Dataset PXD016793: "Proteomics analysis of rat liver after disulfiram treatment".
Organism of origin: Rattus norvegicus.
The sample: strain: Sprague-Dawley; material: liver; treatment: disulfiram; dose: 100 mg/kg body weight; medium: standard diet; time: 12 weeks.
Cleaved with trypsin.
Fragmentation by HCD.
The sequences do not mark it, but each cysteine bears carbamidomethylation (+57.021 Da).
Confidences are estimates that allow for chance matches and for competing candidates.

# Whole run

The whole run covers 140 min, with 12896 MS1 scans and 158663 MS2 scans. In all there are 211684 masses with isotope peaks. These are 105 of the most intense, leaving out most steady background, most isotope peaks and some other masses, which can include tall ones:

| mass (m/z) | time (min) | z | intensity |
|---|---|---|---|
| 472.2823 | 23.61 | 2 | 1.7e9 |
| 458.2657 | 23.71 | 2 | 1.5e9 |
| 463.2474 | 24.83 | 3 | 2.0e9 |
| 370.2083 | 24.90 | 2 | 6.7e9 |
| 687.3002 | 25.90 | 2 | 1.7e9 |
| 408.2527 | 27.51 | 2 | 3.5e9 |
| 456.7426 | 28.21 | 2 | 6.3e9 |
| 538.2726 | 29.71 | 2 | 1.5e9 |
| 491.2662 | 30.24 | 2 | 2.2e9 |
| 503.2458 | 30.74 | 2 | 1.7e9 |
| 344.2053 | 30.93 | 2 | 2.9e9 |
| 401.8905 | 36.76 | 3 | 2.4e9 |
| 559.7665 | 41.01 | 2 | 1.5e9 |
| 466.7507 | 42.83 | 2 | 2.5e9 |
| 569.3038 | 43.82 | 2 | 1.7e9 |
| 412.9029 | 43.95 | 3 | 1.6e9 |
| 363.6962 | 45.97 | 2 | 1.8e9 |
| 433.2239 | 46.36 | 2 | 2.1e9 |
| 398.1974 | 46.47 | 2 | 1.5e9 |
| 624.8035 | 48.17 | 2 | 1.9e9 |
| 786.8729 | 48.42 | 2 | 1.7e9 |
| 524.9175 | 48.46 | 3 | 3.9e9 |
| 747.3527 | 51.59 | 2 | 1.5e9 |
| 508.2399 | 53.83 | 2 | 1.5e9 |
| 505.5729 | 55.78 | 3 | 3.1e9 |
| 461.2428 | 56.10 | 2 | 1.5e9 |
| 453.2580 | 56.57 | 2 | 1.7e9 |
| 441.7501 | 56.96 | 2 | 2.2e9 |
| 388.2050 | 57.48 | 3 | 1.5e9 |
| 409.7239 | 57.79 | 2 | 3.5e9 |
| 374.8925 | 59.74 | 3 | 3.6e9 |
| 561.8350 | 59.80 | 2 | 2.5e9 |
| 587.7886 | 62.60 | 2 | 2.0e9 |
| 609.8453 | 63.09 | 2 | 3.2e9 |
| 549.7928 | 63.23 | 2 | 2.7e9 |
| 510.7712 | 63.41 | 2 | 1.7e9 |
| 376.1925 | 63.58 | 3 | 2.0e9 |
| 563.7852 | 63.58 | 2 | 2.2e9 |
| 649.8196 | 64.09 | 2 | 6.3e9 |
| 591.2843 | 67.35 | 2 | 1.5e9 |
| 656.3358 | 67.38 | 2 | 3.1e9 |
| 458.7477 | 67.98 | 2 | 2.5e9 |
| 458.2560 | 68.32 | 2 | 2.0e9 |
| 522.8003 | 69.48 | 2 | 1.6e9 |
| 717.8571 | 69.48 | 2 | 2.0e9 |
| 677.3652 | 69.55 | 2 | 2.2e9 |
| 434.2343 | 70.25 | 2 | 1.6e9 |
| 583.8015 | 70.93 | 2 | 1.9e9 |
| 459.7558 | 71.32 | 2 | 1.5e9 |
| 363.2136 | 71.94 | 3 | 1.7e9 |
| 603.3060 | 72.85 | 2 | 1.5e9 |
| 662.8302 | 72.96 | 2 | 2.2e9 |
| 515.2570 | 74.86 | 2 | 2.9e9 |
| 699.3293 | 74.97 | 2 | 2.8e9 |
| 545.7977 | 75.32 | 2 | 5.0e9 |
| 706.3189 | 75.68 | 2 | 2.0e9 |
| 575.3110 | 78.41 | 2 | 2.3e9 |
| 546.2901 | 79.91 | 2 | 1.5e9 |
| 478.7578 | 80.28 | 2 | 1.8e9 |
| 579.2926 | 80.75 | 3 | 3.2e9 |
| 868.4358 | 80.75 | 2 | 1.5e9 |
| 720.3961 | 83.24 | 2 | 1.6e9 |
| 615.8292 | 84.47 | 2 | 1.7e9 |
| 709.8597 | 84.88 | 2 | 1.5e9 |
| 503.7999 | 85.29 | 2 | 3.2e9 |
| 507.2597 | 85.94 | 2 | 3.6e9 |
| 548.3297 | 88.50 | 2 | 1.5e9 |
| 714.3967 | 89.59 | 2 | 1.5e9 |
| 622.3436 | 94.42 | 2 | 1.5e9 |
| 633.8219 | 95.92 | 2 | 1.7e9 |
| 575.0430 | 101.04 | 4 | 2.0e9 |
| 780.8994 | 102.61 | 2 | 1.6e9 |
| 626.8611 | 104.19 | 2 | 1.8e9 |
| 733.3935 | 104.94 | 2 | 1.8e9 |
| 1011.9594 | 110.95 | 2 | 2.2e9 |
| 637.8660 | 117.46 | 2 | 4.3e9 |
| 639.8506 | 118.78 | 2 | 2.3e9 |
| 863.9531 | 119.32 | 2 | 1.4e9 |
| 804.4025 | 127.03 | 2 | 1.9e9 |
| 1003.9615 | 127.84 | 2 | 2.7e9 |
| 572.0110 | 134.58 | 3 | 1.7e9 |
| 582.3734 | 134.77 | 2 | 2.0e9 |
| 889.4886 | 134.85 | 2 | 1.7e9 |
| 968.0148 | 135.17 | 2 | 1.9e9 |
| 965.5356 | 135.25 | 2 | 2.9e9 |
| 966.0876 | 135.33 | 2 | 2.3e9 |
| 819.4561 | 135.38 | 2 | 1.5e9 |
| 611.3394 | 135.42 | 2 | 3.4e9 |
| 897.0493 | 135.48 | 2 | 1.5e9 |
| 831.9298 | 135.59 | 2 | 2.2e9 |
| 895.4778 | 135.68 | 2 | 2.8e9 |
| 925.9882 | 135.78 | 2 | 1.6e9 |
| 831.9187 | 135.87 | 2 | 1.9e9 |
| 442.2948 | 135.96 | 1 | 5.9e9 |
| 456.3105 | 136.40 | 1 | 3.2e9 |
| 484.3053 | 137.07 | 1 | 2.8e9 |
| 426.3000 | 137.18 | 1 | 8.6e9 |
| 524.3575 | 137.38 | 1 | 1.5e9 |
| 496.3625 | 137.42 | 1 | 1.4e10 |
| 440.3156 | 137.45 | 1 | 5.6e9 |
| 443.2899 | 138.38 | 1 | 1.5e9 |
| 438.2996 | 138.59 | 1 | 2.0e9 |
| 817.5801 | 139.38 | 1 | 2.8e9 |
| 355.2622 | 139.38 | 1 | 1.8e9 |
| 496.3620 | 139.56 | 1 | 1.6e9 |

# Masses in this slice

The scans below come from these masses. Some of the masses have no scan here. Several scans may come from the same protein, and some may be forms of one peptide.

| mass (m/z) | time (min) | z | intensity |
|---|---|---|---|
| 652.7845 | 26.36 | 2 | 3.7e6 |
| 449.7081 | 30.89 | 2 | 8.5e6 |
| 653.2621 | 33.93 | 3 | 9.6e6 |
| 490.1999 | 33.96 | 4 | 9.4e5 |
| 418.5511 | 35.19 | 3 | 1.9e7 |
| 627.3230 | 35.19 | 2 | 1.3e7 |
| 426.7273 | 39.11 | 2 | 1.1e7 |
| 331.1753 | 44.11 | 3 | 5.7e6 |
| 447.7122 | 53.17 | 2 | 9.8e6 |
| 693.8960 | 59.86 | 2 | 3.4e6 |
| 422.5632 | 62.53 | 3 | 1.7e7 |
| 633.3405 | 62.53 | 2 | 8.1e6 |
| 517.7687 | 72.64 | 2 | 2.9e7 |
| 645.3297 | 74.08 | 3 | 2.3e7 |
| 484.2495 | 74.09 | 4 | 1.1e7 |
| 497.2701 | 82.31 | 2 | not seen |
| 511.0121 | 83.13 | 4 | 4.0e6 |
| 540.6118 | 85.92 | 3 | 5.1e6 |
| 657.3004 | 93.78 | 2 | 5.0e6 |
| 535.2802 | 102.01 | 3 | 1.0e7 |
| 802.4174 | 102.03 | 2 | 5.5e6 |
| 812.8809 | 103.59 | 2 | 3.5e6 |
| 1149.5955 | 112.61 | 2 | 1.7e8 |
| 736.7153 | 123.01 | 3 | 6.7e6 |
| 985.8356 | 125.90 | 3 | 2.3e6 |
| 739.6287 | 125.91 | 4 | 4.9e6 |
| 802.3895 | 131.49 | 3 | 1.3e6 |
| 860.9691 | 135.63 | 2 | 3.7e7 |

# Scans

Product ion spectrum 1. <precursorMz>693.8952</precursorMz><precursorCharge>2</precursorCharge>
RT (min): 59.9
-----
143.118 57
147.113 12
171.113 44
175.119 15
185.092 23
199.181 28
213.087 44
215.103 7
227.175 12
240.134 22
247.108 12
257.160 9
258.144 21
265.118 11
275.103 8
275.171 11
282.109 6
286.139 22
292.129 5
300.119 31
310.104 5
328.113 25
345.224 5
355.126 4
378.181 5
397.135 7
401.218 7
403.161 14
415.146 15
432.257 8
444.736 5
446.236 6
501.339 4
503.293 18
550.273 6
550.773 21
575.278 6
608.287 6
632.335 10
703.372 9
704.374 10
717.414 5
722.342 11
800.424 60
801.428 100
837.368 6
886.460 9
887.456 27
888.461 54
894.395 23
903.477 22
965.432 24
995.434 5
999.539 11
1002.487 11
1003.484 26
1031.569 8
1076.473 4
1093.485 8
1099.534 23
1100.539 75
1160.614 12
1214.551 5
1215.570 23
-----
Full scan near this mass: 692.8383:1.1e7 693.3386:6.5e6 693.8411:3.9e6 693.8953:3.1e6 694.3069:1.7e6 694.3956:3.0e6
Peak annotations: {"147.113": "y1", "275.171": "y2", "501.339": "y4", "717.414": "y6", "903.477": "y8", "1031.569": "y9", "1160.614": "y10", "227.175": "b2", "999.539": "b9", "257.160": "y2-H2O", "258.144": "y2-NH3", "199.181": "a2"}
First choice: LIEKGETDLIQK, probability 90%
Probable second peptide in the scan: AVDPDSPAEASGLR (2+, m/z 692.84): b2 171.113, y1 175.119, b3 286.139, y3 345.224, y4 432.257, y5 503.293, y6 632.335, y7 703.372, y8 800.424, y9 887.456, y10 1002.487, y11 1099.534

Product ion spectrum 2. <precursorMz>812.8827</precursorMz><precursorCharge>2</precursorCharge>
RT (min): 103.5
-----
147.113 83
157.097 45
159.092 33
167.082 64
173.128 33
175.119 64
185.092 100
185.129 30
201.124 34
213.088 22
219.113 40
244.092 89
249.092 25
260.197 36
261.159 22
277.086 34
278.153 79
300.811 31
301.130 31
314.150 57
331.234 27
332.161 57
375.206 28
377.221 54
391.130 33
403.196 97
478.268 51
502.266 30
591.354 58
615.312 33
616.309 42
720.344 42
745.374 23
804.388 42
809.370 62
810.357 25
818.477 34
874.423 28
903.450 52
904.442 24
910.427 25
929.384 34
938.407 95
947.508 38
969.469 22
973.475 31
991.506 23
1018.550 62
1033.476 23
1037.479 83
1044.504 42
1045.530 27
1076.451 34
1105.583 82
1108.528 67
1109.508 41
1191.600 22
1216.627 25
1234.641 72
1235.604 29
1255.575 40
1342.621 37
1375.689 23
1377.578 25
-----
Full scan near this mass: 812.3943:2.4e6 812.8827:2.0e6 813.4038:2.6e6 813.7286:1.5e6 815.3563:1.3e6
Peak annotations: {"147.113": "y1", "278.153": "y2", "377.221": "y3", "478.268": "y4", "591.354": "y5", "818.477": "y7", "947.508": "y8", "1018.550": "y9", "1105.583": "y10", "1234.641": "y11", "244.092": "b3", "391.130": "b4", "1216.627": "y11-H2O", "314.150": "int(TVM-H2O)", "332.161": "int(TVM)"}
First choice: AGDM(+15.99)ESAENILTVMK, probability 99%
Probable second peptide in the scan: IAPSFAVESM(+15.99)EDALK (2+, m/z 812.40): b2 185.129, y2 260.197, y3 331.234, y7 809.370, y8 938.407, y9 1037.479, y12 1342.621

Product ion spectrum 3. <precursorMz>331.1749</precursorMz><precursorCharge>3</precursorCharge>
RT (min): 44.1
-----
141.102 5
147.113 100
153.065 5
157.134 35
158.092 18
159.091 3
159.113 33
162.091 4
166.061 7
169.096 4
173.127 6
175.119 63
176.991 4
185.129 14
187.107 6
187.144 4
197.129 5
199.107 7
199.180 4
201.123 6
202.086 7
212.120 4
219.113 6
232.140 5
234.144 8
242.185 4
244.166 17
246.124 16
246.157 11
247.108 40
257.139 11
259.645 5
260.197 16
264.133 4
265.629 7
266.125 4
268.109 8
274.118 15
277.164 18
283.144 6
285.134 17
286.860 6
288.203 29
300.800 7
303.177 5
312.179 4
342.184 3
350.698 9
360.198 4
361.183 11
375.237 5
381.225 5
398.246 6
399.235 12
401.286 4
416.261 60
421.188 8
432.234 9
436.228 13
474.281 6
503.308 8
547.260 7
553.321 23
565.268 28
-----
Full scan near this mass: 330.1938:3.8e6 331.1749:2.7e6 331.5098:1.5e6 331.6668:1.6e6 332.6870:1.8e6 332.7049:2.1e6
Peak annotations: {"175.119": "y1", "288.203": "y2", "416.261": "y3", "553.321": "y4", "277.164": "y4 2+", "350.698": "y5 2+", "432.234": "y6 2+", "158.092": "y1-NH3", "399.235": "y3-NH3", "342.184": "y5-NH3 2+", "274.118": "b2-H2O", "421.188": "b3-H2O", "264.133": "a2"}
First choice: QYFHQLR, probability 99%

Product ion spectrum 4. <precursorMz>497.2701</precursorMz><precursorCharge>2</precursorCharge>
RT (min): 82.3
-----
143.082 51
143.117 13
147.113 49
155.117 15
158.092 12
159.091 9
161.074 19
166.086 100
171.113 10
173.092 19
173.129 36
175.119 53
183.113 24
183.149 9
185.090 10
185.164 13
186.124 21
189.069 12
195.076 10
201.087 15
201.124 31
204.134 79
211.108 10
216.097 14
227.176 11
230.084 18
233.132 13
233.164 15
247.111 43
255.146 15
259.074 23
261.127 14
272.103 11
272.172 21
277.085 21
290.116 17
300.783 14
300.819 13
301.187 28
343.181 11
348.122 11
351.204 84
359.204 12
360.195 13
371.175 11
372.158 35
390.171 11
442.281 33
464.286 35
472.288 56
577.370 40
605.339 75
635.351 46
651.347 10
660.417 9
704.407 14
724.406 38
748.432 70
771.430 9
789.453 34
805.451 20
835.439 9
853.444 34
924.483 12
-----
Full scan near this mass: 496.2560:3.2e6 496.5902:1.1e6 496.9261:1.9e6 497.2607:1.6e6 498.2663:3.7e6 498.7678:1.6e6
Peak annotations: nothing assigned
First choice: no confident match
A peptide near this m/z would explain some peaks: AAEM(+15.99)LLFGK (2+, m/z 498.27): b2 143.082, y1 147.113, y2 204.134, y3 351.204, y4 464.286, y5 577.370, y6 724.406, y7 853.444, y8 924.483

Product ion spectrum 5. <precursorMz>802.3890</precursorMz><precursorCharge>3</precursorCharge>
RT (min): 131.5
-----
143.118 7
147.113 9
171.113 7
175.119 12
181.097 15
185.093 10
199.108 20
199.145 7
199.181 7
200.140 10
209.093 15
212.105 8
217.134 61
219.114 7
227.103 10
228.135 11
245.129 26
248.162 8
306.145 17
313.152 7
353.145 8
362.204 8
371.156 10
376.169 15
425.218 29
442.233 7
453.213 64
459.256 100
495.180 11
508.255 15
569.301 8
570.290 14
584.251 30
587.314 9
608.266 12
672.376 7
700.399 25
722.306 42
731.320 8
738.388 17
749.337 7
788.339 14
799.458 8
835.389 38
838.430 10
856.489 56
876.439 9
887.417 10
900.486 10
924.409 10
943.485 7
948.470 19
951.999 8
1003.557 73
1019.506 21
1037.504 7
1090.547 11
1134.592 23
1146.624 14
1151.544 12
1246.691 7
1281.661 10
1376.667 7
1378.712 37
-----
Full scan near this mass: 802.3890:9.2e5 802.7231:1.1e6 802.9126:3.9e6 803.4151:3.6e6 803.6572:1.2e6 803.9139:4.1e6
Peak annotations: {"175.119": "y1", "495.180": "y3", "608.266": "y4", "722.306": "y5", "835.389": "y6", "948.470": "y7", "1019.506": "y8", "1090.547": "y9", "200.140": "b2", "924.409": "b8", "1037.504": "b9", "1151.544": "b11", "353.145": "y5-NH3 2+"}
First choice: AKYESDMVIGGYAALINLCCR as its M+1 isotope, probability 99%

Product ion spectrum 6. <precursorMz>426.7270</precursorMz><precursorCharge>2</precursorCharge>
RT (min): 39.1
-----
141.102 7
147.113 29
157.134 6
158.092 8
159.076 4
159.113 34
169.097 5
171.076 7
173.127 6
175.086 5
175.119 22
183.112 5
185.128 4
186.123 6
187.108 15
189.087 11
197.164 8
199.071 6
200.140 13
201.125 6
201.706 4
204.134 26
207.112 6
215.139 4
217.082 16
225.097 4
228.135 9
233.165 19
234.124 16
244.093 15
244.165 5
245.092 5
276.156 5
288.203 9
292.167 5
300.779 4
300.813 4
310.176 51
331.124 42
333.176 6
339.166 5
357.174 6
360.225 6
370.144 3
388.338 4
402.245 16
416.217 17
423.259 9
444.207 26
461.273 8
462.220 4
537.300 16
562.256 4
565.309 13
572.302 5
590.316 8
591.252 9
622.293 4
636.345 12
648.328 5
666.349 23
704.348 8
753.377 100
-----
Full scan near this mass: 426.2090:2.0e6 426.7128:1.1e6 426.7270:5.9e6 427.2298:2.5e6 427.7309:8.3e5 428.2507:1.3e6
Peak annotations: {"147.113": "y1", "310.176": "y2", "423.259": "y3", "537.300": "y4", "666.349": "y5", "753.377": "y6", "187.108": "b2", "292.167": "y2-H2O", "648.328": "y5-H2O", "169.097": "b2-H2O", "159.113": "a2", "331.124": "int(SEN)", "339.166": "int(ENI-H2O)", "357.174": "int(ENI)", "444.207": "int(SENI)"}
First choice: VSENIYK, probability 99%

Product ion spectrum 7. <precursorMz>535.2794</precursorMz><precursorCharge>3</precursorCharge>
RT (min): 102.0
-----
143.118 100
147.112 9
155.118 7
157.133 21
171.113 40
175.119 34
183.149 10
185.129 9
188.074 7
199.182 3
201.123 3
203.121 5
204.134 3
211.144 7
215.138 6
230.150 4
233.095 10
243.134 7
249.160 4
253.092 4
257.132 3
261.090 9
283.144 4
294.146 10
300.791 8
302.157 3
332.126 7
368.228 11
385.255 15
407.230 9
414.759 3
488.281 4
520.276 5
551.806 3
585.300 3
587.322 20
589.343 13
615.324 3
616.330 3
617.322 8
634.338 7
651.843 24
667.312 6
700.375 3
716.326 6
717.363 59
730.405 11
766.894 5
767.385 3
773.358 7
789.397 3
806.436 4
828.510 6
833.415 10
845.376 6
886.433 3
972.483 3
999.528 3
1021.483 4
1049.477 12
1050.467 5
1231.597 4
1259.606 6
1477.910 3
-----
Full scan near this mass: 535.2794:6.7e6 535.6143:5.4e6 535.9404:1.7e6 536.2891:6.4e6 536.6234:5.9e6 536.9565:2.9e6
Peak annotations: {"175.119": "y1", "385.255": "y3", "589.343": "y5", "833.415": "y7", "551.806": "y9 2+", "587.322": "y10 2+", "651.843": "y11 2+", "717.363": "y12 2+", "766.894": "y13 2+", "171.113": "b2", "368.228": "y3-NH3", "700.375": "y6-H2O", "972.483": "y8-NH3", "143.118": "a2", "157.133": "int(AL-CO)", "183.149": "int(PI-CO)", "185.129": "int(AL)", "211.144": "int(PI)", "233.095": "int(ME-CO)", "261.090": "int(ME)", "332.126": "int(MEA)"}
First choice: AVMEALRDEGFPIR, probability 99%

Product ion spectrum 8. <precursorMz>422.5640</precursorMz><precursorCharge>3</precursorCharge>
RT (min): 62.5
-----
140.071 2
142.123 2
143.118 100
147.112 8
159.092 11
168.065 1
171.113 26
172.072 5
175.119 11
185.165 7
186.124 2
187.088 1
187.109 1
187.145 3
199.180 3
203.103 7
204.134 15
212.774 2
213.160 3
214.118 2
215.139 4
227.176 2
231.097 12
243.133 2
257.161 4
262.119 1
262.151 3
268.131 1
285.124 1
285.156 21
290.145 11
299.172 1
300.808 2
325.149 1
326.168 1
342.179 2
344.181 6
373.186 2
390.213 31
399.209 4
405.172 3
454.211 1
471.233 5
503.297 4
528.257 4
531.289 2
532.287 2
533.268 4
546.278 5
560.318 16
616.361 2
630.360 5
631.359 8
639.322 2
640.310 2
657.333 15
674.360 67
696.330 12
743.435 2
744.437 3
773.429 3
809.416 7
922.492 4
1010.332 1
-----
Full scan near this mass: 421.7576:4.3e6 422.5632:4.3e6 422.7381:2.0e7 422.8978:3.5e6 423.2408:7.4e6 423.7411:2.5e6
Peak annotations: {"175.119": "y1", "290.145": "y2", "405.172": "y3", "533.268": "y4", "696.330": "y5", "809.416": "y6", "922.492": "y7", "215.139": "b2", "344.181": "b3", "546.278": "b9 2+", "326.168": "b3-H2O", "187.145": "a2"}
First choice: ITELLYKDDR, probability 90%

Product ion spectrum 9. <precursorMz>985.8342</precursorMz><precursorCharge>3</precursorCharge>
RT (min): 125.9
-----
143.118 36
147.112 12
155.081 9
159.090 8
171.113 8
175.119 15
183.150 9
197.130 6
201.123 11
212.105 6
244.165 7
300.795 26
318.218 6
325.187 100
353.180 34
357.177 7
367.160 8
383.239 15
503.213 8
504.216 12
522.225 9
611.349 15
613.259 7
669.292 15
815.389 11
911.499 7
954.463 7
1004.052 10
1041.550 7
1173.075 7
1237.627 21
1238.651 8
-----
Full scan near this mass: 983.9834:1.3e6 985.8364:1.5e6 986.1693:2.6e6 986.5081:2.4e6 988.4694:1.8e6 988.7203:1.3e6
Peak annotations: {"147.112": "y1", "383.239": "y3", "611.349": "y5", "911.499": "y8", "1004.052": "y18 2+", "1237.627": "y23 2+", "353.180": "b4", "1173.075": "b23 2+", "155.081": "a2", "212.105": "a3", "325.187": "a4", "367.160": "int(PGPD)"}
First choice: (-17.03)-QAGIEPGPDTYLALLNAHAEKGDIDHVK, probability 90%

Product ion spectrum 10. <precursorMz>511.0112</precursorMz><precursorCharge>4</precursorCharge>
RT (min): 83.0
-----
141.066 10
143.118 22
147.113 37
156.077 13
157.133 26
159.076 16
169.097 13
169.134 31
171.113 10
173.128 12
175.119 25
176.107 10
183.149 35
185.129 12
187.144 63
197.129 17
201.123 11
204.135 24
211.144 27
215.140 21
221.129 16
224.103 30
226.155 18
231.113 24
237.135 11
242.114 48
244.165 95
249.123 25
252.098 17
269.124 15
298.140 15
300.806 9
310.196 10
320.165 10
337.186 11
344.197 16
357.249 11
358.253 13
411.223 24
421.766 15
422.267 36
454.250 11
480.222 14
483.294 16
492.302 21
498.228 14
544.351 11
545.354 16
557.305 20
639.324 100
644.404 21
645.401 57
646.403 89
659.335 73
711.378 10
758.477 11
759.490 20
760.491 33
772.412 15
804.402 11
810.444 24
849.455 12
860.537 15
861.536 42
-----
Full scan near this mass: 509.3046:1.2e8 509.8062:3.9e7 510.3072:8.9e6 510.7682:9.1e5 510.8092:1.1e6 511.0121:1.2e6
Peak annotations: {"147.113": "y1", "804.402": "y7", "772.412": "y13 2+", "237.135": "b2", "498.228": "b5", "480.222": "b5-H2O"}
First choice: VHSSSLQFTLHCALQANK, probability 60%

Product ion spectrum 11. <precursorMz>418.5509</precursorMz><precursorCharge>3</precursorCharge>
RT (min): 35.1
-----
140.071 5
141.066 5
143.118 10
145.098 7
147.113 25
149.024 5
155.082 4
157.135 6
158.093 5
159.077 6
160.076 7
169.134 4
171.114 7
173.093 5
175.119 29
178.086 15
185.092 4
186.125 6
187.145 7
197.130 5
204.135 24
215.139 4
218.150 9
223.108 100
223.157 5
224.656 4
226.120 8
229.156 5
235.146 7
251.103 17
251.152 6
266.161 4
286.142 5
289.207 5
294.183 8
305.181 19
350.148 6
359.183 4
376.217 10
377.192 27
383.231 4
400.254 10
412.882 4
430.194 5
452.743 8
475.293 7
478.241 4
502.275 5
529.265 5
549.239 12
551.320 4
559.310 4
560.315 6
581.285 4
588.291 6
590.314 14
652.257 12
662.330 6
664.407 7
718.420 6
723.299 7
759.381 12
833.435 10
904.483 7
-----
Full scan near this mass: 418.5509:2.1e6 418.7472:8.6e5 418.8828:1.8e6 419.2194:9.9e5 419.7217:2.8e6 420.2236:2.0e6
Peak annotations: {"147.113": "y1", "218.150": "y2", "305.181": "y3", "376.217": "y4", "475.293": "y5", "590.314": "y6", "833.435": "y8", "904.483": "y9", "452.743": "y9 2+", "502.275": "y10 2+", "251.103": "b2", "223.108": "a2", "286.142": "int(VAD)", "430.194": "int(ADKD)"}
First choice: SYVADKDVASAK, probability 99%

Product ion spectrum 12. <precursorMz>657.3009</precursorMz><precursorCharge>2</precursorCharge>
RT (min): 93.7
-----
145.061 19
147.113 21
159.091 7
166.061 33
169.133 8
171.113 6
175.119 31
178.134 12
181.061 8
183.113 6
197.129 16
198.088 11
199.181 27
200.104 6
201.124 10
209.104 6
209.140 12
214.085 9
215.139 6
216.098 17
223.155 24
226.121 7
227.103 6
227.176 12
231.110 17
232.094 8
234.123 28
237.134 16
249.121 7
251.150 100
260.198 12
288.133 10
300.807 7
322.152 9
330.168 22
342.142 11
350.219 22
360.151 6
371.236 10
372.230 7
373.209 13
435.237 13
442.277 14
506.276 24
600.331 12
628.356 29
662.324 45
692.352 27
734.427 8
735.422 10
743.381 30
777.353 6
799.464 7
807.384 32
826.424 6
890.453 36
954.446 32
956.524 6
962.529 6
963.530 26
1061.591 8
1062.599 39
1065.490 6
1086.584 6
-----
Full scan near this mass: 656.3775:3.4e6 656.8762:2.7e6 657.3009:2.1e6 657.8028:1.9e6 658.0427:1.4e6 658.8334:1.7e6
Peak annotations: {"175.119": "y1", "322.152": "y2", "435.237": "y3", "506.276": "y4", "692.352": "y5", "807.384": "y6", "954.446": "y7", "145.061": "b2", "232.094": "b3", "360.151": "b4", "442.277": "y4-CH4SO", "628.356": "y5-CH4SO", "743.381": "y6-CH4SO", "890.453": "y7-CH4SO", "1065.490": "y8-NH3", "214.085": "b3-H2O", "342.142": "b4-H2O", "159.091": "imm. W"}
First choice: SGSQFDWALM(+15.99)R, probability 99%

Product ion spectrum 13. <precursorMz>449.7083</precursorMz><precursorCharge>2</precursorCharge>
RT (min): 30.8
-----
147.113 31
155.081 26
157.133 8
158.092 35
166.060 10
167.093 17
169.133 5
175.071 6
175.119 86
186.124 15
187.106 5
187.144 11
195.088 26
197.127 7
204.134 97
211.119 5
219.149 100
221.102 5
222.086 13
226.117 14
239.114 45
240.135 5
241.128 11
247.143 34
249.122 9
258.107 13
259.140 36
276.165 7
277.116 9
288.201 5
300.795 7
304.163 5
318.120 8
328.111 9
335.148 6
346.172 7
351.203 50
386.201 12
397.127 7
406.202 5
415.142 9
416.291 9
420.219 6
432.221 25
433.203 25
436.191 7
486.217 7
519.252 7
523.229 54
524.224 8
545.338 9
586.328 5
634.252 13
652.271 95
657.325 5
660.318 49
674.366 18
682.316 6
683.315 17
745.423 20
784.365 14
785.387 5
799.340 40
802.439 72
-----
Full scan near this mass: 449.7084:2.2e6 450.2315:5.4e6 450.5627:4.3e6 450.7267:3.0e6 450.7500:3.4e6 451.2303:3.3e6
Peak annotations: {"175.119": "y1", "335.148": "y2", "523.229": "y4", "652.271": "y5", "799.340": "y6", "247.143": "b2", "158.092": "y1-NH3", "318.120": "y2-NH3", "219.149": "a2"}
First choice: VFESTCR, probability 99%

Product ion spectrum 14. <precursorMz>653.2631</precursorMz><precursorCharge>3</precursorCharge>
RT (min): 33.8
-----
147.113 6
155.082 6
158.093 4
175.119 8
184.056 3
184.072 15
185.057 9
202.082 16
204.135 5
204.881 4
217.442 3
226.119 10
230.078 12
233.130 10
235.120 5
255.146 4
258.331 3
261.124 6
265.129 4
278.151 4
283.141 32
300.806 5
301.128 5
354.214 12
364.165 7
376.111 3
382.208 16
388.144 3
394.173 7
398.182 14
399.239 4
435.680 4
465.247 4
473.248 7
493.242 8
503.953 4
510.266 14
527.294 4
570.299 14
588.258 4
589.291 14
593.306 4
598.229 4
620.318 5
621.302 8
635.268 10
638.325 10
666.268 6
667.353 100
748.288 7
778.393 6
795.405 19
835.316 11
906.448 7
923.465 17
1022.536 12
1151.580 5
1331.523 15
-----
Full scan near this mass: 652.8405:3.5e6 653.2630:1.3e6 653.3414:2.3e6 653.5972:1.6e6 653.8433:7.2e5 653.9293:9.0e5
Peak annotations: {"147.113": "y1", "204.135": "y2", "364.165": "y3", "588.258": "y5", "748.288": "y6", "835.316": "y7", "1331.523": "y11", "666.268": "y11 2+", "230.078": "b2", "202.082": "a2"}
First choice: NDPYHPDHFSCSHCGK, probability 99%
Probable second peptide in the scan: GPQVQQPPPSNR (2+, m/z 652.84): b2 155.082, y1 175.119, b3 283.141, b4 382.208, y4 473.248, b5 510.266, y5 570.299, b6 638.325, y6 667.353, y8 923.465, y9 1022.536

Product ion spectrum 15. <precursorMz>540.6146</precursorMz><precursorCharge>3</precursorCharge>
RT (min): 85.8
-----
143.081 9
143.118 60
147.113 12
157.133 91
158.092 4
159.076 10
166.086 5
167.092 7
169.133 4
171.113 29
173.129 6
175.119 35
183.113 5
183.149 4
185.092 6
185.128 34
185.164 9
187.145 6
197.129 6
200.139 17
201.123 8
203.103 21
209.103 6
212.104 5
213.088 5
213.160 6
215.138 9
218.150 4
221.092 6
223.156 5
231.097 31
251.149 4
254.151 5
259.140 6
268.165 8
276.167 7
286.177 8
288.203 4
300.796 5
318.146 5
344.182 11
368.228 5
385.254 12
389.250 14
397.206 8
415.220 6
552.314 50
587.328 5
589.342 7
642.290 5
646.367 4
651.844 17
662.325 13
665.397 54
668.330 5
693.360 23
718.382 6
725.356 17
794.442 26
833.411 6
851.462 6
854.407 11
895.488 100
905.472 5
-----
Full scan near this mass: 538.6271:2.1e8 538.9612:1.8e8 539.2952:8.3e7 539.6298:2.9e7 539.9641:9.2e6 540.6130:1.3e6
Relative to scan 7, this peptide measures about 16.01 Da heavier. Recurring here: scan 7's b2, y1, y3, y5, y7, y10 2+ and y11 2+. Moved by the same mass, divided by the ion's charge: scan 7's y12 2+ to 725.356.
Peak annotations: {"175.119": "y1", "288.203": "y2", "385.254": "y3", "589.342": "y5", "718.382": "y6", "833.411": "y7", "587.328": "y10 2+", "651.844": "y11 2+", "725.356": "y12 2+", "171.113": "b2", "318.146": "b3", "158.092": "y1-NH3", "368.228": "y3-NH3", "693.360": "y12-CH4SO 2+", "254.151": "b3-CH4SO", "143.118": "a2"}
First choice: AVM(+15.99)EALRDEGFPIR, probability 99%

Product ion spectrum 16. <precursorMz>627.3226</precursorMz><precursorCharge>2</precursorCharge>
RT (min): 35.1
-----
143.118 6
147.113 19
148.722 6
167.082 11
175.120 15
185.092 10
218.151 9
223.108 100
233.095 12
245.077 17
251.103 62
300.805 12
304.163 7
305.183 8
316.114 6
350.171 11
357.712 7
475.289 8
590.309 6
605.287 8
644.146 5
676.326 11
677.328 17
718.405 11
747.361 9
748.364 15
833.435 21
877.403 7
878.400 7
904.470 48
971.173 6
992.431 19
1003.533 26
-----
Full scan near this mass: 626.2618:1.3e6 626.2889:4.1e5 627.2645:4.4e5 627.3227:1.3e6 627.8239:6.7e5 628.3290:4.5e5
The same neutral mass as scan 11, at another charge and at about the same time. The peaks in common include scan 11's b2, y1, y2, y3, y5, y6, y8 and y9.
Peak annotations: {"147.113": "y1", "218.151": "y2", "305.183": "y3", "475.289": "y5", "590.309": "y6", "718.405": "y7", "833.435": "y8", "904.470": "y9", "1003.533": "y10", "251.103": "b2", "350.171": "b3", "233.095": "b2-H2O", "223.108": "a2"}
First choice: SYVADKDVASAK, probability 99%

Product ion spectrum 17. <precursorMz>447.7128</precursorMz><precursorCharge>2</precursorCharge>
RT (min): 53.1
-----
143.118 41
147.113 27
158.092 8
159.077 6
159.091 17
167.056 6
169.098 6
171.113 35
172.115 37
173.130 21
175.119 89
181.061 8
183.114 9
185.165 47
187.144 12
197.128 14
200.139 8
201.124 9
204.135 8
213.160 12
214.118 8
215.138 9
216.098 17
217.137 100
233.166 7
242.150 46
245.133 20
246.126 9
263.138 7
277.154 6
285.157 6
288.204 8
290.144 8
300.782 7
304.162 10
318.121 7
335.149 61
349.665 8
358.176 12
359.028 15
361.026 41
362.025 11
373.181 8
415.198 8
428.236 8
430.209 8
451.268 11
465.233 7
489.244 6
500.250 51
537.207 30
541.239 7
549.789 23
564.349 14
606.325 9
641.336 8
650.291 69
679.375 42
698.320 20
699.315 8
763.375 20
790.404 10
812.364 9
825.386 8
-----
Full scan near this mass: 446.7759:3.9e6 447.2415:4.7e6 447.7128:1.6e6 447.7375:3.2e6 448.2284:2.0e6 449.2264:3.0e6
Peak annotations: {"175.119": "y1", "335.149": "y2", "537.207": "y4", "650.291": "y5", "763.375": "y6", "245.133": "b2", "158.092": "y1-NH3", "318.121": "y2-NH3", "217.137": "a2"}
First choice: MLLSDCR, probability 99%

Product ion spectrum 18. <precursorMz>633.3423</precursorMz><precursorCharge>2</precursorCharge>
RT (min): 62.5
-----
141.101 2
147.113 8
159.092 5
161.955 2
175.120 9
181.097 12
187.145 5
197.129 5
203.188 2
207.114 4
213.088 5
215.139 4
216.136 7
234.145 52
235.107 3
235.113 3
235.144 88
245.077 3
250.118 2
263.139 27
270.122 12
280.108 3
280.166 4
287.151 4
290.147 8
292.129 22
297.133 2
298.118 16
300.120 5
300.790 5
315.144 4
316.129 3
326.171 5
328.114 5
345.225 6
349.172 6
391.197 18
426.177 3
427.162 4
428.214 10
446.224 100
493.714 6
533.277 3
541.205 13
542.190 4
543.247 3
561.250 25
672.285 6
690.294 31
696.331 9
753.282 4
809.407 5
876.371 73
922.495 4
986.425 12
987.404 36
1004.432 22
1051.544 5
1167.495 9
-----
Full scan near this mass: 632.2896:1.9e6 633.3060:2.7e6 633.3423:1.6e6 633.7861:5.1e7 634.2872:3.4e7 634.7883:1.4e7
The same neutral mass as scan 8, at another charge and at about the same time. Shared peaks include that scan's b2, y1, y2, y4, y5, y6 and y7.
Peak annotations: {"175.120": "y1", "290.147": "y2", "533.277": "y4", "696.331": "y5", "809.407": "y6", "922.495": "y7", "1051.544": "y8", "215.139": "b2", "197.129": "b2-H2O", "326.171": "b3-H2O", "187.145": "a2"}
First choice: ITELLYKDDR, probability 90%

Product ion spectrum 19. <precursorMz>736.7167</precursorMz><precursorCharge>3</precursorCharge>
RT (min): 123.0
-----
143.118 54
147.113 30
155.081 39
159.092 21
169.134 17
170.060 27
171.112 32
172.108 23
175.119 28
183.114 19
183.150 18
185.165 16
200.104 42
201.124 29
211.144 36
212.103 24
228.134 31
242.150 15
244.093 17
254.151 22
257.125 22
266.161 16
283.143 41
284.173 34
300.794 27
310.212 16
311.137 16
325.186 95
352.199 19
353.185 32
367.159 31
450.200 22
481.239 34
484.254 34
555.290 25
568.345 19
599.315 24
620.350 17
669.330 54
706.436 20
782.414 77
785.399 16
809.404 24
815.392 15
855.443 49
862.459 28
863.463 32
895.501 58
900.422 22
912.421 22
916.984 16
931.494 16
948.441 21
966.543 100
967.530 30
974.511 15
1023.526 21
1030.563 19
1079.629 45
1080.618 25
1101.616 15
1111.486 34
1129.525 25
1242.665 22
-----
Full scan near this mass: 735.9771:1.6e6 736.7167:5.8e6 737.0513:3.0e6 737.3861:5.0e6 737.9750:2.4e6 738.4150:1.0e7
Peak annotations: {"147.113": "y1", "484.254": "y4", "555.290": "y5", "669.330": "y6", "782.414": "y7", "895.501": "y8", "966.543": "y9", "1079.629": "y10", "1242.665": "y11", "855.443": "y16 2+", "200.104": "b2", "257.125": "b3", "1129.525": "b11", "352.199": "b4-H2O", "353.185": "b4-NH3", "481.239": "b5-H2O", "948.441": "b10-H2O", "1111.486": "b11-H2O", "172.108": "a2", "242.150": "int(AGI)", "367.159": "int(PGPD)"}
First choice: QAGIEPGPDTYLALLNAHAEK, probability 99%

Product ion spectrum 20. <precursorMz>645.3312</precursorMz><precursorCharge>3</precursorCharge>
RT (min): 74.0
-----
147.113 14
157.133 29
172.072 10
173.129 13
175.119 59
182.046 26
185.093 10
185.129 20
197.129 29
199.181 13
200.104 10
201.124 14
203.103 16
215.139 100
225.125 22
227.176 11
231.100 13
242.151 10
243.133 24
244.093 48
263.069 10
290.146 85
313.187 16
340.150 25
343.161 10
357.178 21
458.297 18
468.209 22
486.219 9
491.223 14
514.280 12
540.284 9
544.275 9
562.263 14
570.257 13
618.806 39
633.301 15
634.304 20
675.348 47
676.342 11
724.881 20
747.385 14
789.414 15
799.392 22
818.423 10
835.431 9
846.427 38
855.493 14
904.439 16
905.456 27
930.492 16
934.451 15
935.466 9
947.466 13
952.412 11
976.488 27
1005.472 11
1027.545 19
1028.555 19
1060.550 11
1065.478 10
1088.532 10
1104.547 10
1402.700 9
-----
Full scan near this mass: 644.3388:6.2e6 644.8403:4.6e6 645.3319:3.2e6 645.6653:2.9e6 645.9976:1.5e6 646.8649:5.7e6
Peak annotations: {"175.119": "y1", "290.146": "y2", "799.392": "y7", "618.806": "y11 2+", "675.348": "y12 2+", "724.881": "y13 2+", "846.427": "y15 2+", "243.133": "b2", "486.219": "b4", "343.161": "y6-NH3 2+", "225.125": "b2-H2O", "340.150": "b3-H2O", "468.209": "b4-H2O", "215.139": "a2", "173.129": "int(SL-CO)", "185.093": "int(PS)", "201.124": "int(SL)", "244.093": "int(DQ)", "357.178": "int(IDQ)"}
First choice: EIDQVIGSHRPPSLDDR, probability 90%
Probable second peptide in the scan: DM(+15.99)PPLM(+15.99)DPTLK (2+, m/z 645.31): y1 147.113, b2 263.069, y4 458.297, b5 570.257, y8 930.492, y9 1027.545

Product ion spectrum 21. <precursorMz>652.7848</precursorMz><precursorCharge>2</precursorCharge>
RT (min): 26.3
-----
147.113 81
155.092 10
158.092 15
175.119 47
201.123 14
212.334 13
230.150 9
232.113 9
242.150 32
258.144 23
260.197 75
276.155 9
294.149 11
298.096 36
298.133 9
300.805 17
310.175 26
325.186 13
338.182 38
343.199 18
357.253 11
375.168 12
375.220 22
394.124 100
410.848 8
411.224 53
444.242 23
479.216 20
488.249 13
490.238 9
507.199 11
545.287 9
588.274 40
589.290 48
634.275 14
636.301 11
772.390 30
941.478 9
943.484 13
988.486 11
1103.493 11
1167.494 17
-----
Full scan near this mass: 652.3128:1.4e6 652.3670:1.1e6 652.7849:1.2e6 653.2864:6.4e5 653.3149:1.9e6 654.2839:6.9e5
Peak annotations: {"147.113": "y1", "276.155": "y2", "444.242": "y4", "545.287": "y5", "1167.494": "y10", "298.096": "b2", "258.144": "y2-H2O", "1103.493": "y10-CH4SO"}
First choice: HCVTM(+15.99)DTPAEK, probability 99%

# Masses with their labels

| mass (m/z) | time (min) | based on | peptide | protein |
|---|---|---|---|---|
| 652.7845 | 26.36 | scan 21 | HCVTM(+15.99)DTPAEK | Lrpprc |
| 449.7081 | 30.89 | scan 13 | VFESTCR | Lrpprc |
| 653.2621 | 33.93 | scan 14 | NDPYHPDHFSCSHCGK | Lims2 |
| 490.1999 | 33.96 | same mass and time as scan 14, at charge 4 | NDPYHPDHFSCSHCGK | Lims2 |
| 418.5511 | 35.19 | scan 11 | SYVADKDVASAK | Lrpprc |
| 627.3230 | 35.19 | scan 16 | SYVADKDVASAK | Lrpprc |
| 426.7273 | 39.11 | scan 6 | VSENIYK | Lrpprc |
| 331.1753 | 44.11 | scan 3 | QYFHQLR | Lrpprc |
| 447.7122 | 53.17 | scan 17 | MLLSDCR | Lrpprc |
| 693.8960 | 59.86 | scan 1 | LIEKGETDLIQK | Lrpprc |
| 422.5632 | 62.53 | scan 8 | ITELLYKDDR | Lrpprc |
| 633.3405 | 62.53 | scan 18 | ITELLYKDDR | Lrpprc |
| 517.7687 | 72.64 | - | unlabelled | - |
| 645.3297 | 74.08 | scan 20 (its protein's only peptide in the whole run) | EIDQVIGSHRPPSLDDR | Cyp2b2 (rests on one peptide) |
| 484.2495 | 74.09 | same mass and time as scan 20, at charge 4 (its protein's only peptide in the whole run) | EIDQVIGSHRPPSLDDR | Cyp2b2 (rests on one peptide) |
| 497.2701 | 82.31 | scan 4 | unlabelled | - |
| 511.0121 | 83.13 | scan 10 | VHSSSLQFTLHCALQANK (uncertain) | Lrpprc, if the peptide is right |
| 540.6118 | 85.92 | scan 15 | AVM(+15.99)EALRDEGFPIR | Lrpprc |
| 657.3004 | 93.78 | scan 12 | SGSQFDWALM(+15.99)R | Lrpprc |
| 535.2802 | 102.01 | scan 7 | AVMEALRDEGFPIR | Lrpprc |
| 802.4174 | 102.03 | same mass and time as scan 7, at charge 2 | AVMEALRDEGFPIR | Lrpprc |
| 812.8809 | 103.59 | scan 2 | AGDM(+15.99)ESAENILTVMK | Lrpprc |
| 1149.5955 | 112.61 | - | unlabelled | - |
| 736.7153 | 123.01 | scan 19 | QAGIEPGPDTYLALLNAHAEK | Lrpprc |
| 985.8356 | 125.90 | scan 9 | (-17.03)-QAGIEPGPDTYLALLNAHAEKGDIDHVK | Lrpprc |
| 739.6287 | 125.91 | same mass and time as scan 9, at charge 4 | (-17.03)-QAGIEPGPDTYLALLNAHAEKGDIDHVK | Lrpprc |
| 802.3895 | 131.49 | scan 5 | AKYESDMVIGGYAALINLCCR as its M+1 isotope | Lrpprc |
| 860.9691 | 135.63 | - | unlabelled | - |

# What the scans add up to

- Scans 1, 2, 3, 5, 6, 7, 8, 9, 11, 12, 13, 15, 16, 17, 18, 19 and 21: 14 peptides of Leucine-rich PPR motif-containing protein, mitochondrial (Lrpprc, Q5SGE0). These scans cover residues 78-88, 107-113, 244-286, 378-388, 424-437, 559-568, 605-611, 617-623, 702-722, 864-875, 1037-1043 and 1325-1336 of its 1392 residues. Scan 10 may belong here too.